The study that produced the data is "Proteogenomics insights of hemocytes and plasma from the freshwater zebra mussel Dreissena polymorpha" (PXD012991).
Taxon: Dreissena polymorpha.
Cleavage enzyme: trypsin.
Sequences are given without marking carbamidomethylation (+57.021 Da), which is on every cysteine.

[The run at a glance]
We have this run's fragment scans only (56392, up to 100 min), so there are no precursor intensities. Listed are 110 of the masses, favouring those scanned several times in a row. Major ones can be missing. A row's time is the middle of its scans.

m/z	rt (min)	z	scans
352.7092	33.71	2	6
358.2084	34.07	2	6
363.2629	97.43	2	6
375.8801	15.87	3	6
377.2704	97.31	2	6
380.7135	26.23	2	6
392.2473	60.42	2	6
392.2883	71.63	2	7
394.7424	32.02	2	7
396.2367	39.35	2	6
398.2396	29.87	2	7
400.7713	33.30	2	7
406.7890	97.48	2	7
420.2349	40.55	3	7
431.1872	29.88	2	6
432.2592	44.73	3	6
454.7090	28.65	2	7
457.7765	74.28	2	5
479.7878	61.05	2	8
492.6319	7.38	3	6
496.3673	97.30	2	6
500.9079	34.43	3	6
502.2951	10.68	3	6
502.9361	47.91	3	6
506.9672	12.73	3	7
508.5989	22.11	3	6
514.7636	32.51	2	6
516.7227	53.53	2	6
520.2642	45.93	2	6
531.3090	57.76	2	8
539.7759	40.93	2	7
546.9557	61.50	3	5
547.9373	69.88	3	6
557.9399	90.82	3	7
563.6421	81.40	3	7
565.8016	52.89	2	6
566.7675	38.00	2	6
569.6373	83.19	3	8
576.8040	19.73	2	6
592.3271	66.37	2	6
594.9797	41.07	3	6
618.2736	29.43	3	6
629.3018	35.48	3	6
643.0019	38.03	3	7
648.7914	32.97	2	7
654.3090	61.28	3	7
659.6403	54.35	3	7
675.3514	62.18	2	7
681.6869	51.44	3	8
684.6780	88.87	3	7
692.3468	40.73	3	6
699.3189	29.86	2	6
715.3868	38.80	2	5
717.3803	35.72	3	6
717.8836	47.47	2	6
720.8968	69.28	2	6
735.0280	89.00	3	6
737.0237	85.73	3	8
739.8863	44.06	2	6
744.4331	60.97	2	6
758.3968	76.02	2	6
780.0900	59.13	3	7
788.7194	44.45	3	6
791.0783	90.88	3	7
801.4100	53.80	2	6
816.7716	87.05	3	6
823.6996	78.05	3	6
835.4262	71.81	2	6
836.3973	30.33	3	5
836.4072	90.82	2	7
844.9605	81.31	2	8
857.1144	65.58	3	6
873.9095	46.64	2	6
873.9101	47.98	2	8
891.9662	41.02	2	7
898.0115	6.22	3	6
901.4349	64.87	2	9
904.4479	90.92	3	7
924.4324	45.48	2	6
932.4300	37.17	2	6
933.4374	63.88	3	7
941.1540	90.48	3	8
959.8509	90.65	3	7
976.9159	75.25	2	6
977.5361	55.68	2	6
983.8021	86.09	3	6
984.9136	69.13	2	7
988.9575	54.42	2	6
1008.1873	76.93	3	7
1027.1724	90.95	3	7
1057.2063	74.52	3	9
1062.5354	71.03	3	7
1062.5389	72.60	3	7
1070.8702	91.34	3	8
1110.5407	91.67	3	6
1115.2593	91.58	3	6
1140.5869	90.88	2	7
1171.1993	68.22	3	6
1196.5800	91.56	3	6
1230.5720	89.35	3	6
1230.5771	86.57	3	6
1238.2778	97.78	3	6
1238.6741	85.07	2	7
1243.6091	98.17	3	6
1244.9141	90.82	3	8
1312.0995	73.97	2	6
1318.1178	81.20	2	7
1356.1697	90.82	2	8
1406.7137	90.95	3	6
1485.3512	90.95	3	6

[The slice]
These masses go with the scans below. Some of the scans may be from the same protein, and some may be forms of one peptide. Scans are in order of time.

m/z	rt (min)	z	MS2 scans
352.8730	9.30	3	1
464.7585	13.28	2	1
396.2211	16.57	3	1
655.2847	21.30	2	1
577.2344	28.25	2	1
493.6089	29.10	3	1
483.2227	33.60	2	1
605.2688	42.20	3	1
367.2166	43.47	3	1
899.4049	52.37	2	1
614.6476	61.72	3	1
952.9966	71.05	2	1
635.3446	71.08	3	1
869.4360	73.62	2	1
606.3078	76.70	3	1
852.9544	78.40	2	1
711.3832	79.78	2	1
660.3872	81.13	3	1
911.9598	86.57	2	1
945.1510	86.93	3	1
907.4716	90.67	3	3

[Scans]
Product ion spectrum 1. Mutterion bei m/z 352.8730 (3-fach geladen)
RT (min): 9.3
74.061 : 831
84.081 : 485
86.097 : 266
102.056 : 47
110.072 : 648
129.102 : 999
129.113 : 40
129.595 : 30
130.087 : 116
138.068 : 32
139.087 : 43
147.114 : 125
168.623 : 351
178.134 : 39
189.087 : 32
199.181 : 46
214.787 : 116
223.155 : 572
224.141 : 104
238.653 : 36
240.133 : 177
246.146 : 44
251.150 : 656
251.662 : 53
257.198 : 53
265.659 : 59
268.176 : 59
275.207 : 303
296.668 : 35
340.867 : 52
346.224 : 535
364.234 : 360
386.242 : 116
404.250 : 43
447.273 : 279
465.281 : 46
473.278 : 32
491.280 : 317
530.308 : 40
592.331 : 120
Ion assignments: y1 at 147.114, y1^2 at 74.061, y2 at 275.207, y3 at 404.250, y4 at 491.280, y4^2 at 246.146, y5 at 592.331, y5^2 at 296.668, b2 at 251.150, b3 at 364.234, b4 at 465.281, y1-18 at 129.102, y1-17 at 130.087, y2-18 at 257.198, y2-17^2 at 129.595, y3-18 at 386.242, y4-18 at 473.278, b3-18 at 346.224, b4-18 at 447.273, b4-18^2 at 224.141, a2 at 223.155, int TS at 189.087, K-17 immonium at 84.081, L/I immonium at 86.097, E immonium at 102.056, H immonium at 110.072
Interpretation: HIITTSEKK
ID confidence: almost certain

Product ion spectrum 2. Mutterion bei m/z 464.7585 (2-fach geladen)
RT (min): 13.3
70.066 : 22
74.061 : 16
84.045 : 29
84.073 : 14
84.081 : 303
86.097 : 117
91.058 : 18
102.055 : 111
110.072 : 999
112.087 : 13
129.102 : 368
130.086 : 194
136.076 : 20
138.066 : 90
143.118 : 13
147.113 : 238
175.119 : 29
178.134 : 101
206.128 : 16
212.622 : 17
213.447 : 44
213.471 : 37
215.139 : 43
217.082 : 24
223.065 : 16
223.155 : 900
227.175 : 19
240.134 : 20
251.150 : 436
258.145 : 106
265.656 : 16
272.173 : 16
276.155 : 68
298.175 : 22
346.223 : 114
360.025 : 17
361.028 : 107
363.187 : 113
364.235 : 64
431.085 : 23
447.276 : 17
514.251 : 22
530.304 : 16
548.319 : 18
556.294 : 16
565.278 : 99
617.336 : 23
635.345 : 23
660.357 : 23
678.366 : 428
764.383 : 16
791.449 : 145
Against scan 1, the neutral mass is about 128.09 Da lighter. The peaks in common include that scan's b2, b3 and y1. Shifted by that mass: that scan's y3 to 276.155 (y2 here), y4 to 363.187 (y3 here).
Ion assignments: y1 at 147.113, y2 at 276.155, y3 at 363.187, y5 at 565.278, y6 at 678.366, y7 at 791.449, b2 at 251.150, b3 at 364.235, y1-18 at 129.102, y1-17 at 130.086, y2-18 at 258.145, y6-18 at 660.357, b3-18 at 346.223, b4-18 at 447.276, b5-18 at 548.319, b6-18 at 635.345, a2 at 223.155, int IT at 215.139, int SE at 217.082, int II at 227.175, T immonium at 74.061, E-18 immonium at 84.045, K-17 immonium at 84.081, L/I immonium at 86.097, E immonium at 102.055, H immonium at 110.072
Interpretation: HIITTSEK
ID confidence: almost certain

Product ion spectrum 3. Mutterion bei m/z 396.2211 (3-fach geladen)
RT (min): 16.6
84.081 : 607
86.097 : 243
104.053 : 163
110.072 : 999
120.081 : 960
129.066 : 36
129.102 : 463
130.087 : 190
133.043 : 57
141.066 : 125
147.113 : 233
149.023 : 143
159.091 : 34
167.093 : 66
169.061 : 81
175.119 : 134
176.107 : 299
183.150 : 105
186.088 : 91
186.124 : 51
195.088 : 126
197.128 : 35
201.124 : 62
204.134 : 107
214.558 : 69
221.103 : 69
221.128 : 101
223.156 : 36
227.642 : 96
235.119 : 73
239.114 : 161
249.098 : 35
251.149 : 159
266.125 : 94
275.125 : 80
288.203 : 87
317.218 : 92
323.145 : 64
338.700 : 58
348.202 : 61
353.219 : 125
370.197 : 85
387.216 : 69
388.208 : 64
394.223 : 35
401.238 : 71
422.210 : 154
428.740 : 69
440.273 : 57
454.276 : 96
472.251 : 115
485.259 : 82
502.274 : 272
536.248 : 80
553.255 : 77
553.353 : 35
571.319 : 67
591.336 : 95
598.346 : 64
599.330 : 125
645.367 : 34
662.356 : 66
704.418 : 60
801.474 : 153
Ion assignments: y1 at 147.113, y2 at 204.134, y3 at 317.218, y4 at 454.276, y4^2 at 227.642, y5 at 591.336, y6 at 704.418, y7 at 801.474, y7^2 at 401.238, y1-18 at 129.102, y1-17 at 130.087, y2-18 at 186.124, a2 at 221.128, int HPL at 348.202, int LHH at 388.208, int HPLH at 485.259, int PLHHL at 598.346, K-17 immonium at 84.081, L/I immonium at 86.097, H immonium at 110.072, F immonium at 120.081
Interpretation: FTHPLHHLGK
ID confidence: almost certain

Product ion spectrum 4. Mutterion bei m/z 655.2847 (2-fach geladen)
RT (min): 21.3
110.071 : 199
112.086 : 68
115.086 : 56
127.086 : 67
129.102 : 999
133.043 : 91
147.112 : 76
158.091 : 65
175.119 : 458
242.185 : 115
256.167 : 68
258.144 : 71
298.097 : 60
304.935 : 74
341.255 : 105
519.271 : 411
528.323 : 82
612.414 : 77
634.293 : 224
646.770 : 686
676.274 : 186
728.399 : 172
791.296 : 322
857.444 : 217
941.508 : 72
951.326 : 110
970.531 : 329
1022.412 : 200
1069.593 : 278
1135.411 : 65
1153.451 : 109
Ion assignments: y1 at 175.119, y4 at 519.271, y5 at 634.293, y9 at 1022.412, y10 at 1153.451, b6 at 676.274, b7 at 791.296, b8 at 951.326, y1-17 at 158.091, parent-17^2 at 646.770, R-17 immonium at 112.086, C(cam) immonium at 133.043
Interpretation: RMGESDDCLAR
ID confidence: almost certain

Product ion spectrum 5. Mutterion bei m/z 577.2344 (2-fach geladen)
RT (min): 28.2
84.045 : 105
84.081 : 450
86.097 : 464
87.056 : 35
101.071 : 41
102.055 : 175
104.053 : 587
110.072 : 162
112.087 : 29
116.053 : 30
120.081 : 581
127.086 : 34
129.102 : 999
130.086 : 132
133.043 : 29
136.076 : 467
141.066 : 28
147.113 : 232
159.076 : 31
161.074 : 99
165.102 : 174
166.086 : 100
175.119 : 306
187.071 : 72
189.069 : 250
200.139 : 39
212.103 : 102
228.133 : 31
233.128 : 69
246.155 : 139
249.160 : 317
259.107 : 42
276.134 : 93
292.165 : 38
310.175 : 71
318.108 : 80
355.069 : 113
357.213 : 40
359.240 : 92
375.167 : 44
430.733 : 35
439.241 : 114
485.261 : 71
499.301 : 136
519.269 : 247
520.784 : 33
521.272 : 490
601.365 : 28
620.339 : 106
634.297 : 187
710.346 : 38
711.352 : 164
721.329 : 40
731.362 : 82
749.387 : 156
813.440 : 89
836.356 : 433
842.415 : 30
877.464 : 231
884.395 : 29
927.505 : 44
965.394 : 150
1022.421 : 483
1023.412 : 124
Compared with scan 4, the neutral mass is about 156.10 Da lighter. Shared peaks include that scan's y1, y4, y5 and y9.
Ion assignments: y1 at 175.119, y2 at 246.155, y3 at 359.240, y4 at 519.269, y5 at 634.297, y6^2 at 375.167, y7 at 836.356, y8 at 965.394, y9 at 1022.421, b2 at 189.069, b3 at 318.108, a2 at 161.074, E-18 immonium at 84.045, L/I immonium at 86.097, E immonium at 102.055, M immonium at 104.053, R-17 immonium at 112.087, C(cam) immonium at 133.043
Interpretation: MGESDDCLAR
ID confidence: almost certain

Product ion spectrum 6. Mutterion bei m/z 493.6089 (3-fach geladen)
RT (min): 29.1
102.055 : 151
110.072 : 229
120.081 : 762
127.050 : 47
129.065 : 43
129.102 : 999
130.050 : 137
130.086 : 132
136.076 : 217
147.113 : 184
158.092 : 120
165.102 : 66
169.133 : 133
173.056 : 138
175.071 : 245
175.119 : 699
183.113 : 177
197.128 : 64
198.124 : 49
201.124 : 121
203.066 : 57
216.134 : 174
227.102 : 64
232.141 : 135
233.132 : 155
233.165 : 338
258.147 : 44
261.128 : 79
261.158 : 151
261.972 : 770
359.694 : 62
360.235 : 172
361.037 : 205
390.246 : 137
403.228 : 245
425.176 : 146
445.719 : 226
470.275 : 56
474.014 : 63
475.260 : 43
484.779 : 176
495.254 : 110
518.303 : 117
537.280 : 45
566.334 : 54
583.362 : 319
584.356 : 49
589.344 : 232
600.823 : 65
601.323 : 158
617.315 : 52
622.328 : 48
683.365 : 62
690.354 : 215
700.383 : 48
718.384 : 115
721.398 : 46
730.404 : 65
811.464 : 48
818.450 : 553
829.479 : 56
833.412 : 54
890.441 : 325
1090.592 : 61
Ion assignments: y1 at 147.113, y3 at 360.235, y4 at 475.260, y5 at 622.328, y6 at 721.398, y7 at 818.450, y10 at 1090.592, y12^2 at 683.365, b2 at 261.158, y1-18 at 129.102, y1-17 at 130.086, y11-18^2 at 600.823, y11-17^2 at 601.323, a2 at 233.165, F immonium at 120.081
Interpretation: IFQGSKPVFDGRK
ID confidence: almost certain

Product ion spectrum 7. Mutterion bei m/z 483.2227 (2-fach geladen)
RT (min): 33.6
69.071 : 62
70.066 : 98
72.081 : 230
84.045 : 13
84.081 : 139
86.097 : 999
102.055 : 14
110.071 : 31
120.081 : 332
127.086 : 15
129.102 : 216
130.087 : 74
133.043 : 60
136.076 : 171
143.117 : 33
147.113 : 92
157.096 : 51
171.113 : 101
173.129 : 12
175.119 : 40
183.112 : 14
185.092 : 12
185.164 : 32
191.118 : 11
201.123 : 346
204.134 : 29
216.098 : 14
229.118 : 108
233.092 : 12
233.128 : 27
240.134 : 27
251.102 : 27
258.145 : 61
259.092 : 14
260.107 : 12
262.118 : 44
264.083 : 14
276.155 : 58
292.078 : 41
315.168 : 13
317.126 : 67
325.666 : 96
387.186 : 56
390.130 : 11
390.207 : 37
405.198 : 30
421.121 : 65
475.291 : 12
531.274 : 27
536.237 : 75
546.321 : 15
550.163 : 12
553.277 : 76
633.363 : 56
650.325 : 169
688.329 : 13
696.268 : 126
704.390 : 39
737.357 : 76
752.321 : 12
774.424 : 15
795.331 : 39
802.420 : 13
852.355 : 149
Ion assignments: y1 at 147.113, y2 at 276.155, y3 at 405.198, y4 at 536.237, y5 at 696.268, y6 at 795.331, y7 at 852.355, b2 at 171.113, y1-18 at 129.102, y1-17 at 130.087, y2-18 at 258.145, y3-18 at 387.186, y4-17^2 at 260.107, a2 at 143.117, int GV at 157.096, int EE at 259.092, int CM-28 at 264.083, int CM at 292.078, int GVC at 317.126, int MEE at 390.130, int CME at 421.121, int CMEE at 550.163, V immonium at 72.081, E-18 immonium at 84.045, K-17 immonium at 84.081, L/I immonium at 86.097, E immonium at 102.055, C(cam) immonium at 133.043
Interpretation: IGVCMEEK
ID confidence: highly likely

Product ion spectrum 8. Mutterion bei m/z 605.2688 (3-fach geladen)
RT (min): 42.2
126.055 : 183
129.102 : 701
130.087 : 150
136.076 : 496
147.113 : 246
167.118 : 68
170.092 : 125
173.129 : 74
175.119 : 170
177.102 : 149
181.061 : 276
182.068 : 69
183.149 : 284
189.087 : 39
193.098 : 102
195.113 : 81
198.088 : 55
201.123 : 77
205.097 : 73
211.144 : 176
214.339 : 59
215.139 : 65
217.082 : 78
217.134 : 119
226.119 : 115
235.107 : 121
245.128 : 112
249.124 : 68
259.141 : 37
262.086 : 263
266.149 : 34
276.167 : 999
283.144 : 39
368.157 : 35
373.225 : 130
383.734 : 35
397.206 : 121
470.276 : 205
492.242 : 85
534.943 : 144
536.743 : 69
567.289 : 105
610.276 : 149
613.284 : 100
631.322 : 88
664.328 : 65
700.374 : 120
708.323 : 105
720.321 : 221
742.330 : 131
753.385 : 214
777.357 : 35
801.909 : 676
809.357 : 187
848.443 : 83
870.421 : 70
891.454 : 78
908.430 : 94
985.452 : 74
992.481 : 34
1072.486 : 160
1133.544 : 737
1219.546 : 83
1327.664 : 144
Ion assignments: y1 at 147.113, y3 at 397.206, y5 at 613.284, y7 at 870.421, y8 at 985.452, y10 at 1219.546, y10^2 at 610.276, y12^2 at 720.321, b2 at 262.086, b6 at 742.330, b9 at 1072.486, b9^2 at 536.743, y1-18 at 129.102, y1-17 at 130.087, b2-64 at 198.088, Y immonium at 136.076
Interpretation: NM(+15.99)IGYFSDKETDSYK
ID confidence: almost certain

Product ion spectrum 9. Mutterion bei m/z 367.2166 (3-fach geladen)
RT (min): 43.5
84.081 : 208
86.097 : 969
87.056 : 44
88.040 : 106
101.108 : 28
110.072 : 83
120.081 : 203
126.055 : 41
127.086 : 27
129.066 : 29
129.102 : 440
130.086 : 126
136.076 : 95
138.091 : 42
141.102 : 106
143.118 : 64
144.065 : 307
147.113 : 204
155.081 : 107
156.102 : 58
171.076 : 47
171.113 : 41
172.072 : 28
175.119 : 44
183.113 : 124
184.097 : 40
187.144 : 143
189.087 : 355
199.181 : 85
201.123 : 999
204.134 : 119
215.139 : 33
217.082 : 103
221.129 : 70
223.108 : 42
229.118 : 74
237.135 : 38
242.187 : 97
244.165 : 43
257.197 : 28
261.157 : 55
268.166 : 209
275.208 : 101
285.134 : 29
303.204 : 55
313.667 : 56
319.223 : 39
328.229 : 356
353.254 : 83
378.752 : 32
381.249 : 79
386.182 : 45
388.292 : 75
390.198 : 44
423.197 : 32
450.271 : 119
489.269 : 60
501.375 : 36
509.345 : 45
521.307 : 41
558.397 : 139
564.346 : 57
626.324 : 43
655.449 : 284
Ion assignments: y1 at 147.113, y2 at 275.208, y3 at 388.292, y4 at 501.375, y5 at 558.397, y6 at 655.449, y6^2 at 328.229, y7^2 at 378.752, b2 at 229.118, y1-18 at 129.102, y1-17 at 130.086, y2-18 at 257.197, a1 at 88.040, a2 at 201.123, int PG-28 at 127.086, int GL-28 at 143.118, int PG at 155.081, int GL at 171.113, int DT-28 at 189.087, int DT at 217.082, int LK at 242.187, int PGL at 268.166, int PGLL at 381.249, int PGLLK at 509.345, K-17 immonium at 84.081, L/I immonium at 86.097, K immonium at 101.108
Interpretation: DLDTPGLLKK
ID confidence: almost certain

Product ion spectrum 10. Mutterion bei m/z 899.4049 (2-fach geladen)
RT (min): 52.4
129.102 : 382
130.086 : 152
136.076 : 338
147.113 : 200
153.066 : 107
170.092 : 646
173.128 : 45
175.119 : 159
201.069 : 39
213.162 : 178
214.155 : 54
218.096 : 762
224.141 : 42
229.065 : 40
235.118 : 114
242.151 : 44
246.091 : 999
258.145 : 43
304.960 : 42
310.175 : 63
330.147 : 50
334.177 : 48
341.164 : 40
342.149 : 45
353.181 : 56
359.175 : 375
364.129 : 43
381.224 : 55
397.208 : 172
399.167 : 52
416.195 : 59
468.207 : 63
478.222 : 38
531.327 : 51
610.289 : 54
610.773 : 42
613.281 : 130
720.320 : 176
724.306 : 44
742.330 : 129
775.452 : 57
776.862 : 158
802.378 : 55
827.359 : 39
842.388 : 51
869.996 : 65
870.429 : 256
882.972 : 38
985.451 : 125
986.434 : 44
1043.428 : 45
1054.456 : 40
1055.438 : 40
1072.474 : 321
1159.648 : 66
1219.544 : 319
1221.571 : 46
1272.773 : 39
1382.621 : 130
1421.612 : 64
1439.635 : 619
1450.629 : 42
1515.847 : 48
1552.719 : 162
Relative to scan 8, this peptide measures about 15.99 Da lighter. Recurring here: that scan's y1, y3, y5, y7, y8, y10, y10^2 and y12^2. Shifted by that mass: scan 8's b2 to 246.091.
Ion assignments: y1 at 147.113, y2 at 310.175, y3 at 397.208, y5 at 613.281, y6 at 742.330, y7 at 870.429, y8 at 985.451, y9 at 1072.474, y10 at 1219.544, y10^2 at 610.289, y11 at 1382.621, y12 at 1439.635, y12^2 at 720.320, y13 at 1552.719, y13^2 at 776.862, y14^2 at 842.388, b2 at 246.091, b3 at 359.175, b4 at 416.195, y1-18 at 129.102, y1-17 at 130.086, y6-18 at 724.306, y9-18 at 1054.456, y9-17 at 1055.438, y12-18 at 1421.612, b2-17 at 229.065, b3-18 at 341.164, b3-17 at 342.149, b4-17 at 399.167, a2 at 218.096, int KE at 258.145, int IGY at 334.177, Y immonium at 136.076
Interpretation: NMIGYFSDKETDSYK
ID confidence: almost certain

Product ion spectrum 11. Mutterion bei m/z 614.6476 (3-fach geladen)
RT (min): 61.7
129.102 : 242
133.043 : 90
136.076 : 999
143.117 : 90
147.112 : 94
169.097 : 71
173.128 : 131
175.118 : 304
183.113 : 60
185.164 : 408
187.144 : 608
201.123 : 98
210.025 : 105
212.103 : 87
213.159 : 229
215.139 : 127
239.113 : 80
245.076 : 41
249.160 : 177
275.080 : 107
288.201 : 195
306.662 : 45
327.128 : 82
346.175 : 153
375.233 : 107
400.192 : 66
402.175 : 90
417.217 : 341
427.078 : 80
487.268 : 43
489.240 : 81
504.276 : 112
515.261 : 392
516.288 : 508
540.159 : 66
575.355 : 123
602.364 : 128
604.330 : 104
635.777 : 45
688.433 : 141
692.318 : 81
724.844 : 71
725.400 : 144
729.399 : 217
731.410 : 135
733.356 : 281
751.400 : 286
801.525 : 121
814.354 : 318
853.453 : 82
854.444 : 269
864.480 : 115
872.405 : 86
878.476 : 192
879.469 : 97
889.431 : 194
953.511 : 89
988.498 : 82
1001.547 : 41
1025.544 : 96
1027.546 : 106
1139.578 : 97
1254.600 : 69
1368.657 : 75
Ion assignments: y1 at 175.118, y4 at 417.217, y5 at 516.288, y7 at 729.399, y8 at 889.431, y9 at 988.498, b2 at 239.113, b3 at 402.175, b4 at 515.261, b5^2 at 306.662, b6 at 725.400, b7 at 854.444, b8 at 953.511, y4-17 at 400.192, y8-17 at 872.405, b13-17^2 at 733.356, a4 at 487.268, int CN at 275.080, C(cam) immonium at 133.043, Y immonium at 136.076
Interpretation: HTYLPLEVCNVVGGQR
ID confidence: almost certain
Looks chimeric with: VLYPNDNFFEGKELR (3+, m/z 614.31): b2 at 213.159, y2 at 288.201, y5 at 602.364, y7 at 878.476, y8 at 1025.544, y9 at 1139.578, y11 at 1368.657

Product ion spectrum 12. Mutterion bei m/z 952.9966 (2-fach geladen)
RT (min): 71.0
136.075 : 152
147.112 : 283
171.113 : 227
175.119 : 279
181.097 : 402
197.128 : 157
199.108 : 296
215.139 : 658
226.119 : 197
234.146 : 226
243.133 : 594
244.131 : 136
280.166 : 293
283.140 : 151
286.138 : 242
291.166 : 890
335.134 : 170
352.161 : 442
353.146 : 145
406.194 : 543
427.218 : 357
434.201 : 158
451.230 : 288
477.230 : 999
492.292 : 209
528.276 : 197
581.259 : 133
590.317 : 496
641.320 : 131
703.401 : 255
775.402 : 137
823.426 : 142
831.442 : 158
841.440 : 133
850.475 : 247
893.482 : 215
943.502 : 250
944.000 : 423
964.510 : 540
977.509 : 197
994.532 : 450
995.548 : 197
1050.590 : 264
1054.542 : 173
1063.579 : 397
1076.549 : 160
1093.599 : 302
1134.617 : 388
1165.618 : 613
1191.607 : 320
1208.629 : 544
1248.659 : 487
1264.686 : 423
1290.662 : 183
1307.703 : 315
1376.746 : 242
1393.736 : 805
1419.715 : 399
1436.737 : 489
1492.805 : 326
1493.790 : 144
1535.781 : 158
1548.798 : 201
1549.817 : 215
Ion assignments: y1 at 147.112, y2 at 234.146, y3 at 291.166, y4 at 406.194, y5 at 477.230, y6 at 590.317, y7 at 703.401, y8 at 850.475, y9 at 964.510, y10 at 1063.579, y11 at 1134.617, y12 at 1248.659, y13 at 1376.746, y15 at 1548.798, y16^2 at 831.442, b2 at 243.133, b5 at 528.276, b8 at 841.440, b10 at 1054.542, b8-18 at 823.426, a2 at 215.139, parent-18^2 at 943.502, parent-17^2 at 944.000, int LG at 171.113, int DK at 244.131, int LGD at 286.138
Interpretation: ELLGDKNAVNFLIADGSK with an M+1 precursor
ID confidence: highly likely

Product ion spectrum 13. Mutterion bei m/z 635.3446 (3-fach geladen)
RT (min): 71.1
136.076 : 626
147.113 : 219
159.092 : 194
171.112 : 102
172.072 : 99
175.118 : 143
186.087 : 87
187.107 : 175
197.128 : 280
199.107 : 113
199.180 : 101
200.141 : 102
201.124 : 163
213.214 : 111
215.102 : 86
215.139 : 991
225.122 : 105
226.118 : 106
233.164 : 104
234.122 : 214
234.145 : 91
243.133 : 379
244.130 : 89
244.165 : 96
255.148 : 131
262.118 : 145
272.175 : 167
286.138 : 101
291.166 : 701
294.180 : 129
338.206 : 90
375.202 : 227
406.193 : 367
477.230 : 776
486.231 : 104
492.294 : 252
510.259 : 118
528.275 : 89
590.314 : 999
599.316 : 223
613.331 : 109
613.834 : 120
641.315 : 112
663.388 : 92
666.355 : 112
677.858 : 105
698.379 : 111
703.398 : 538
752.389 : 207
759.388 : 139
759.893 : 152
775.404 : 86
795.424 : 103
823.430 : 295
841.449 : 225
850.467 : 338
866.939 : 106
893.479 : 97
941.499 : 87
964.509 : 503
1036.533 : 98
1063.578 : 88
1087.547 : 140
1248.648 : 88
Ion assignments: y1 at 147.113, y2 at 234.145, y3 at 291.166, y4 at 406.193, y5 at 477.230, y6 at 590.314, y7 at 703.398, y8 at 850.467, y9 at 964.509, y10 at 1063.578, y12 at 1248.648, b2 at 243.133, b2-18 at 225.122, b3-18 at 338.206, b5-18 at 510.259, b7-18 at 752.389, b8-18 at 823.430, b10-18 at 1036.533, a2 at 215.139, int LG at 171.112, int NA at 186.087, int NF-28 at 234.122, int DK at 244.130, int NF at 262.118, int LGD at 286.138, int NFL at 375.202
Interpretation: ELLGDKNAVNFLIADGSK
ID confidence: almost certain

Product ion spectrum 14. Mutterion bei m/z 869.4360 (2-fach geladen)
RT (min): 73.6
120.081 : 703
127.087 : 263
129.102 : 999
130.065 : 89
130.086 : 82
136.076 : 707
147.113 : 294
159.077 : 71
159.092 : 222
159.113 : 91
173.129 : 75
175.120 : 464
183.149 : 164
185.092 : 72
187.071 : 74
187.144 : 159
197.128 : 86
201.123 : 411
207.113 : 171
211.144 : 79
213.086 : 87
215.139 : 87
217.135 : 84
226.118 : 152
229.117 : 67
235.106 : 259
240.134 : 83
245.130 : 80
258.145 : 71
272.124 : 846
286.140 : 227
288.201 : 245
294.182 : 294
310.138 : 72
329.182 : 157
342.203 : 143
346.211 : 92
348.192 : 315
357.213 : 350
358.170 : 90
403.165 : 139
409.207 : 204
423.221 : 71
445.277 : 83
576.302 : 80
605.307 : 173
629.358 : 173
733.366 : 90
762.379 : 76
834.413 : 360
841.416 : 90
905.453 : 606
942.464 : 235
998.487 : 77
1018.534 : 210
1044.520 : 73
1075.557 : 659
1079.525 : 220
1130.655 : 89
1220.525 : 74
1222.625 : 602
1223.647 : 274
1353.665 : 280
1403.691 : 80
Ion assignments: y1 at 147.113, y3 at 346.211, y4 at 445.277, y5 at 605.307, y6 at 733.366, y7 at 834.413, y8 at 905.453, y9 at 1018.534, y10 at 1075.557, y11 at 1222.625, y12 at 1353.665, b3 at 272.124, y1-17 at 130.086, y2-17 at 201.123, y3-17 at 329.182, a2 at 129.102, int IM-28 at 217.135, int DI at 229.117, int IM at 245.130, int GDI at 286.140, F immonium at 120.081
Interpretation: VGDIMFGLATQCVQAK
ID confidence: almost certain

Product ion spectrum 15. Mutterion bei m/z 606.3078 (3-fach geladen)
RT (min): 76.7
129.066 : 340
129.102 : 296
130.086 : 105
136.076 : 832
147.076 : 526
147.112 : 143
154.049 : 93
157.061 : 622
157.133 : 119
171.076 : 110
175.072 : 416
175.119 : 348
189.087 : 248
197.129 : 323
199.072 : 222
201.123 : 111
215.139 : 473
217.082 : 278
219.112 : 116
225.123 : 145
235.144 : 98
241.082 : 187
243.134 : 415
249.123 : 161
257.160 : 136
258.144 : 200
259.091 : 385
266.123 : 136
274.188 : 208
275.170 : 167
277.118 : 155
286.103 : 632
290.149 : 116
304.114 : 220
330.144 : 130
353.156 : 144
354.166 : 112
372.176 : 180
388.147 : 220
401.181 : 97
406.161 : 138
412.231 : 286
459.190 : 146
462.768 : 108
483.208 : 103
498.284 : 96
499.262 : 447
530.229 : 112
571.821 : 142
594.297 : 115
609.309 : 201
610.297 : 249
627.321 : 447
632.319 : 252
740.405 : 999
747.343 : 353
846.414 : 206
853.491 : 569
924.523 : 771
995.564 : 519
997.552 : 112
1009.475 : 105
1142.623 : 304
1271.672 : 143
Ion assignments: y1 at 147.112, y2 at 275.170, y3 at 412.231, y4 at 499.262, y5 at 627.321, y6 at 740.405, y7 at 853.491, y8 at 924.523, y8^2 at 462.768, y9 at 995.564, y9^2 at 498.284, y10 at 1142.623, y10^2 at 571.821, y11 at 1271.672, b2 at 175.072, b3 at 304.114, y1-18 at 129.102, y1-17 at 130.086, y2-18 at 257.160, y2-17 at 258.144, y5-18 at 609.309, y5-17 at 610.297, b2-18 at 157.061, b3-18 at 286.103, a2 at 147.076, int SE-28 at 189.087, int SE-18 at 199.072, int EL-28 at 215.139, int SE at 217.082, int FA at 219.112, int EL-18 at 225.123, int EE-18 at 241.082, int EL at 243.134, int EF-28 at 249.123, int EE at 259.091, int HQ at 266.123, int EF at 277.118, int FAA at 290.149, int QSH at 353.156, int ELE-18 at 354.166, int ELE at 372.176, int EEF-18 at 388.147, int EEF at 406.161
Interpretation: SSELEEFAALLQSHQK
ID confidence: almost certain

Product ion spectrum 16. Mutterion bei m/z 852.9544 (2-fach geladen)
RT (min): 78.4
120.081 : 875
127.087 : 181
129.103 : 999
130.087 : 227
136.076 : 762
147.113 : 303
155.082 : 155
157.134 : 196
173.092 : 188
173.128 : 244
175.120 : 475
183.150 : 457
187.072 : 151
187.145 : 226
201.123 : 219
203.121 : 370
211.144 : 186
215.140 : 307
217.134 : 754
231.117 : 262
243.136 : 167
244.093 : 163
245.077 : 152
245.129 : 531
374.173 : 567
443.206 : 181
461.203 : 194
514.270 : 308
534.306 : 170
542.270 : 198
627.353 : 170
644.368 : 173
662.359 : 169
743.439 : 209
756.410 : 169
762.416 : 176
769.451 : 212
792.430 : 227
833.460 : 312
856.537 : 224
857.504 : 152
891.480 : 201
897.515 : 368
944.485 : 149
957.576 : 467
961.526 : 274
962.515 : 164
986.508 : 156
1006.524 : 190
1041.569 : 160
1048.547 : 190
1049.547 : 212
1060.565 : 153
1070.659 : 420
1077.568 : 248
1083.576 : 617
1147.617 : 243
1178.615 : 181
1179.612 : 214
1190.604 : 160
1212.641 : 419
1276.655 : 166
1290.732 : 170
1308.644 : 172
Ion assignments: y1 at 175.120, y4 at 534.306, y6 at 762.416, y7 at 833.460, y8 at 961.526, y9 at 1060.565, y10 at 1147.617, y11 at 1276.655, y8-64 at 897.515, y8-17 at 944.485, a2 at 157.134, F immonium at 120.081
Interpretation: AIPFESVQALDVIM(+15.99)R
ID confidence: almost certain

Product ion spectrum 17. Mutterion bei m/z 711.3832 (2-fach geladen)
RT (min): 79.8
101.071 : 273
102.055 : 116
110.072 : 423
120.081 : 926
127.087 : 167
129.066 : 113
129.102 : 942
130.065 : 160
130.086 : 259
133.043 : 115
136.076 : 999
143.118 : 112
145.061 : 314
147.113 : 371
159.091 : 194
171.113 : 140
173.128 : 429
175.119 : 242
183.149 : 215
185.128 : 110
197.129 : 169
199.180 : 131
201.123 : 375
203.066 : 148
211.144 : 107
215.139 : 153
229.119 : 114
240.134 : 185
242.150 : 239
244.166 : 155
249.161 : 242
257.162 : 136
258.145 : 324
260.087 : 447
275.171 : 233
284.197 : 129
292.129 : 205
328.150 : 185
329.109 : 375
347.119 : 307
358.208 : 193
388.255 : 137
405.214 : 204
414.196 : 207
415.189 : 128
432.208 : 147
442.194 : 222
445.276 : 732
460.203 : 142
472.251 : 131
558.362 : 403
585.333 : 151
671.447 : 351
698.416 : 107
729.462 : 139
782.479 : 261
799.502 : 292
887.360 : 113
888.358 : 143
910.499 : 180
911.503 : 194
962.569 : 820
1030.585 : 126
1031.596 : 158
Ion assignments: y1 at 147.113, y2 at 275.171, y3 at 388.255, y4 at 445.276, y5 at 558.362, y6 at 671.447, y7 at 799.502, y8 at 962.569, b2 at 145.061, b3 at 260.087, b4 at 347.119, b5 at 460.203, y1-18 at 129.102, y1-17 at 130.086, y2-18 at 257.162, y2-17 at 258.145, y7-17 at 782.479, b4-18 at 329.109, b5-18 at 442.194, a5 at 432.208, int LG-28 at 143.118, int LG at 171.113, int SL-28 at 173.128, int SL at 201.123, int DS at 203.066, int QL at 242.150, int LLG at 284.197, int YQ at 292.129, int LYQ at 405.214, Q immonium at 101.071, Y immonium at 136.076
Interpretation: SGDSLYQLLGLQK
ID confidence: almost certain

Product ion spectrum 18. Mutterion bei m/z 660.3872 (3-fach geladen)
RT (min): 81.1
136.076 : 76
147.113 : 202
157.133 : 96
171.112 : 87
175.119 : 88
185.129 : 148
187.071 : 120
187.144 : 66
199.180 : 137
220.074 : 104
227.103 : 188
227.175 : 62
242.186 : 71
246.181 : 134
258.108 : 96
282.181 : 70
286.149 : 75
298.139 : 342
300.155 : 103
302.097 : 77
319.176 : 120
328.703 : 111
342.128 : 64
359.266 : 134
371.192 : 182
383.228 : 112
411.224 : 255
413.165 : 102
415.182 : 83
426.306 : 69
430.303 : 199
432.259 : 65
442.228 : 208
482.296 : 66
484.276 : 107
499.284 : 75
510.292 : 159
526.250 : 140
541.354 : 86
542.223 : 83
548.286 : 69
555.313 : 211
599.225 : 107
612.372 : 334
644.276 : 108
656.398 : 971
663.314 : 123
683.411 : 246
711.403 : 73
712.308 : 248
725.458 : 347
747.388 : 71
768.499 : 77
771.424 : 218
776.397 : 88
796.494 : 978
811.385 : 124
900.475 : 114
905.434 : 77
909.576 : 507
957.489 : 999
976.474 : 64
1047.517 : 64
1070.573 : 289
Ion assignments: y1 at 147.113, y2 at 246.181, y3 at 359.266, y4 at 430.303, y6 at 656.398, y6^2 at 328.703, y7 at 771.424, y8 at 900.475, y9 at 957.489, y10 at 1070.573, b2 at 242.186, b6 at 612.372, b7 at 725.458, b8 at 796.494, b9 at 909.576, y8-17^2 at 442.228, y14-17^2 at 711.403, a8 at 768.499, int AL-28 at 157.133, int LG at 171.112, int AL at 185.129, int DA at 187.071, int IL-28 at 199.180, int PE at 227.103, int IL at 227.175, int DAA at 258.108, int PEA at 298.139, int IDA at 300.155, int GED at 302.097, int EDP at 342.128, int IDAA at 371.192, int PEAL at 411.224, int DPEA at 413.165, int LGED at 415.182, int PEALV at 510.292
Interpretation: LKIDAALAILGEDPEALVK
ID confidence: almost certain

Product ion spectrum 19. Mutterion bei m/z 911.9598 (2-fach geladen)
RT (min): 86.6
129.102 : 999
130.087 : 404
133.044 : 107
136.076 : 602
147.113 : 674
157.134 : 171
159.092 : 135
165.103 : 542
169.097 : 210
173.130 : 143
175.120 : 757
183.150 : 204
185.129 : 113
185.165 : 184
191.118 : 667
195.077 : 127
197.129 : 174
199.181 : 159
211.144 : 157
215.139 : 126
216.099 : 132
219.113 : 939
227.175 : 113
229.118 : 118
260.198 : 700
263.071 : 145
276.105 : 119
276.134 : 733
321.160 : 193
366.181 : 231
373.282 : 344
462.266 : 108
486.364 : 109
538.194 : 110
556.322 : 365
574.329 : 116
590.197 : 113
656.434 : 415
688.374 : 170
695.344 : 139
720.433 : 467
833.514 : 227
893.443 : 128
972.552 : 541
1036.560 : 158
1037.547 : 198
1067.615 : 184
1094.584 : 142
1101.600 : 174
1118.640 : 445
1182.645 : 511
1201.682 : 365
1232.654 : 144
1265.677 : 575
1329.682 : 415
Ion assignments: y1 at 147.113, y2 at 260.198, y3 at 373.282, y4 at 486.364, y6 at 720.433, y7 at 833.514, y9 at 1067.615, y10 at 1182.645, y11 at 1329.682, b2 at 219.113, b3 at 366.181, y1-18 at 129.102, y1-17 at 130.087, y6-64 at 656.434, y10-64 at 1118.640, y11-64 at 1265.677, a2 at 191.118, int FQM(+15.99)D at 538.194
Interpretation: AFFQM(+15.99)DSFLSM(+15.99)LILK
ID confidence: almost certain

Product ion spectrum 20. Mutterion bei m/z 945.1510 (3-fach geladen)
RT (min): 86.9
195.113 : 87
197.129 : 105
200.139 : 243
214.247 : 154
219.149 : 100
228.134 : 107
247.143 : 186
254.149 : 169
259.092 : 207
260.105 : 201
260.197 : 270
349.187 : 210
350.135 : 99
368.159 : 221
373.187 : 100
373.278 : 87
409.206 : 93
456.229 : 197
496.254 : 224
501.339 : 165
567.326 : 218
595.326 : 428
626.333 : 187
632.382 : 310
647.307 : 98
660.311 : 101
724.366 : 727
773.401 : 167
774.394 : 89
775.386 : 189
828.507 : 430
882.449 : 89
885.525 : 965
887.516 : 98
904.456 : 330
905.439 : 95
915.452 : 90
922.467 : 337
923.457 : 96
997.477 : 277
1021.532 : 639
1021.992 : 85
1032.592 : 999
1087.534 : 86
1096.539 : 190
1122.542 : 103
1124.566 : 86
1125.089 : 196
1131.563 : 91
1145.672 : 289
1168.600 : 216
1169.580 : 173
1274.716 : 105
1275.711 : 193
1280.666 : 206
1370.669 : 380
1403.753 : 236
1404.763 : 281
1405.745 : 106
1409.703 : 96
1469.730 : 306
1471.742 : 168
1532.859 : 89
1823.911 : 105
Ion assignments: y2 at 260.197, y7 at 882.449, y8 at 997.477, y9 at 1096.539, y11 at 1280.666, y12 at 1409.703, y16 at 1823.911, y20^2 at 1124.566, b2 at 228.134, a2 at 200.139
Interpretation: LNTDAAPTILGEDLEALVDYEN(+0.98)SKLK
ID confidence: more likely than not

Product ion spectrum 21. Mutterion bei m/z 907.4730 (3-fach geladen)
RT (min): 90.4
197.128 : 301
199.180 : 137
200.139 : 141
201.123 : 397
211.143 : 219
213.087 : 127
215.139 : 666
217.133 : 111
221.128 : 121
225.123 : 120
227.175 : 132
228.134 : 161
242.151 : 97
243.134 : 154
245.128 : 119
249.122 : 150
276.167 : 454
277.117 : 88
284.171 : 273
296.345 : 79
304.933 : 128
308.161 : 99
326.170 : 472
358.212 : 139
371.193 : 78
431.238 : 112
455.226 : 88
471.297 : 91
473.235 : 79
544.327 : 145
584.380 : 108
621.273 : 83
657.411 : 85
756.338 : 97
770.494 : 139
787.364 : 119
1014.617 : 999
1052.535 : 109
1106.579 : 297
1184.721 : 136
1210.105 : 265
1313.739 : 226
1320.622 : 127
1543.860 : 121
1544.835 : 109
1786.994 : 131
Ion assignments: y2 at 284.171, y3 at 431.238, y4 at 544.327, y5 at 657.411, y6 at 770.494, y8 at 1014.617, y10 at 1184.721, y13 at 1543.860, b2 at 243.134, y19-17^2 at 1106.579, b2-18 at 225.123, b3-18 at 326.170, b4-18 at 473.235, b7-18 at 787.364, a2 at 215.139, int LI-28 at 199.180, int LP at 211.143, int PF-28 at 217.133, int TF-28 at 221.128, int LI at 227.175, int PF at 245.128, int TF at 249.122, int FE at 277.117, int LPF at 358.212, int LPFL at 471.297, int PFLIL at 584.380
Interpretation: EITFENAEELTEEGLPFLILFHK with an M+1 precursor
ID confidence: highly likely

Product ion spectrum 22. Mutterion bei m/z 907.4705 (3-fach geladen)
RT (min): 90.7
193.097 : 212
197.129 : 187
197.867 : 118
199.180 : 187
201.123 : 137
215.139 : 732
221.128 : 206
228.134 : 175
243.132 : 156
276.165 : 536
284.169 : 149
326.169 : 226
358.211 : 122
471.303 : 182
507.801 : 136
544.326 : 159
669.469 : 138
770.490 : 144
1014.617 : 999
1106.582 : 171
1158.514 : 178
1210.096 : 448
Ion assignments: y2 at 284.169, y4 at 544.326, y6 at 770.490, y8 at 1014.617, y8^2 at 507.801, b2 at 243.132, y19-17^2 at 1106.582, b3-18 at 326.169, b10-18 at 1158.514, a2 at 215.139, int LPF at 358.211
Interpretation: EITFENAEELTEEGLPFLILFHK with an M+1 precursor
ID confidence: about even

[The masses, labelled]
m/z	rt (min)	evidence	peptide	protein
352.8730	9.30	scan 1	HIITTSEKK	COX2
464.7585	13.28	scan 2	HIITTSEK	COX2
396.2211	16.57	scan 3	FTHPLHHLGK	Thioredoxin domain-containing protein (A0A9D4DTL9)
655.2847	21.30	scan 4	RMGESDDCLAR	40S ribosomal protein S21 (A0A9D3YCS1)
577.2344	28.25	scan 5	MGESDDCLAR	40S ribosomal protein S21 (A0A9D3YCS1)
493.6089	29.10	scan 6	IFQGSKPVFDGRK	Protein argonaute-1 (A0A9D4DPZ0)
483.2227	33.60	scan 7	IGVCMEEK	COX2
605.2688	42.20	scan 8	NM(+15.99)IGYFSDKETDSYK	Thioredoxin domain-containing protein (A0A9D4DTL9)
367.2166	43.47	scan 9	DLDTPGLLKK	Thioredoxin domain-containing protein (A0A9D4DTL9)
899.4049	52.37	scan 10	NMIGYFSDKETDSYK	Thioredoxin domain-containing protein (A0A9D4DTL9)
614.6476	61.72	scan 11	HTYLPLEVCNVVGGQR	Protein argonaute-1 (A0A9D4DPZ0)
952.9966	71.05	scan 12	ELLGDKNAVNFLIADGSK with an M+1 precursor	Thioredoxin domain-containing protein (A0A9D4DTL9)
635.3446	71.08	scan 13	ELLGDKNAVNFLIADGSK	Thioredoxin domain-containing protein (A0A9D4DTL9)
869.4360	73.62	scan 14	VGDIMFGLATQCVQAK	Protein argonaute-1 (A0A9D4DPZ0)
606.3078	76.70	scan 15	SSELEEFAALLQSHQK	COP9 signalosome complex subunit 4 (A0A9D4LSC8)
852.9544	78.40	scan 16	AIPFESVQALDVIM(+15.99)R	Protein argonaute-1 (A0A9D4DPZ0)
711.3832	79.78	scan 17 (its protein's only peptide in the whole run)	SGDSLYQLLGLQK	J domain-containing protein (A0A9D4N7D7) (rests on one peptide)
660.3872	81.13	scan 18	LKIDAALAILGEDPEALVK	COX2
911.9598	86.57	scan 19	AFFQM(+15.99)DSFLSM(+15.99)LILK	COX2
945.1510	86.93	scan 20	LNTDAAPTILGEDLEALVDYEN(+0.98)SKLK (uncertain)	COX2, if the peptide is right
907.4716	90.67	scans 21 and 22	EITFENAEELTEEGLPFLILFHK with an M+1 precursor	Thioredoxin domain-containing protein (A0A9D4DTL9)

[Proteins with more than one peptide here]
- Scans 1, 2, 7, 18 and 19: 5 peptides of Cytochrome c oxidase subunit 2 (COX2, A0A1P8NLX1). These scans cover residues 125-139, 294-301, 350-368 and 429-437 of its 440 residues. Scan 20 may belong here too.
- Scans 3, 8, 9, 10, 12, 13 and 21: 5 peptides of Thioredoxin domain-containing protein (DPMN_189484, A0A9D4DTL9). These scans cover residues 164-178, 250-272, 289-316 and 342-351 of its 520 residues. Scan 22 may belong here too.
- Scans 4 and 5: 2 peptides of 40S ribosomal protein S21 (DPMN_083403, A0A9D3YCS1). These scans cover residues 61-71 of its 83 residues.
- Scans 6, 11, 14 and 16: 4 peptides of Protein argonaute-1 (DPMN_187688, A0A9D4DPZ0). These scans cover residues 127-139, 194-208, 417-432 and 616-631 of its 940 residues.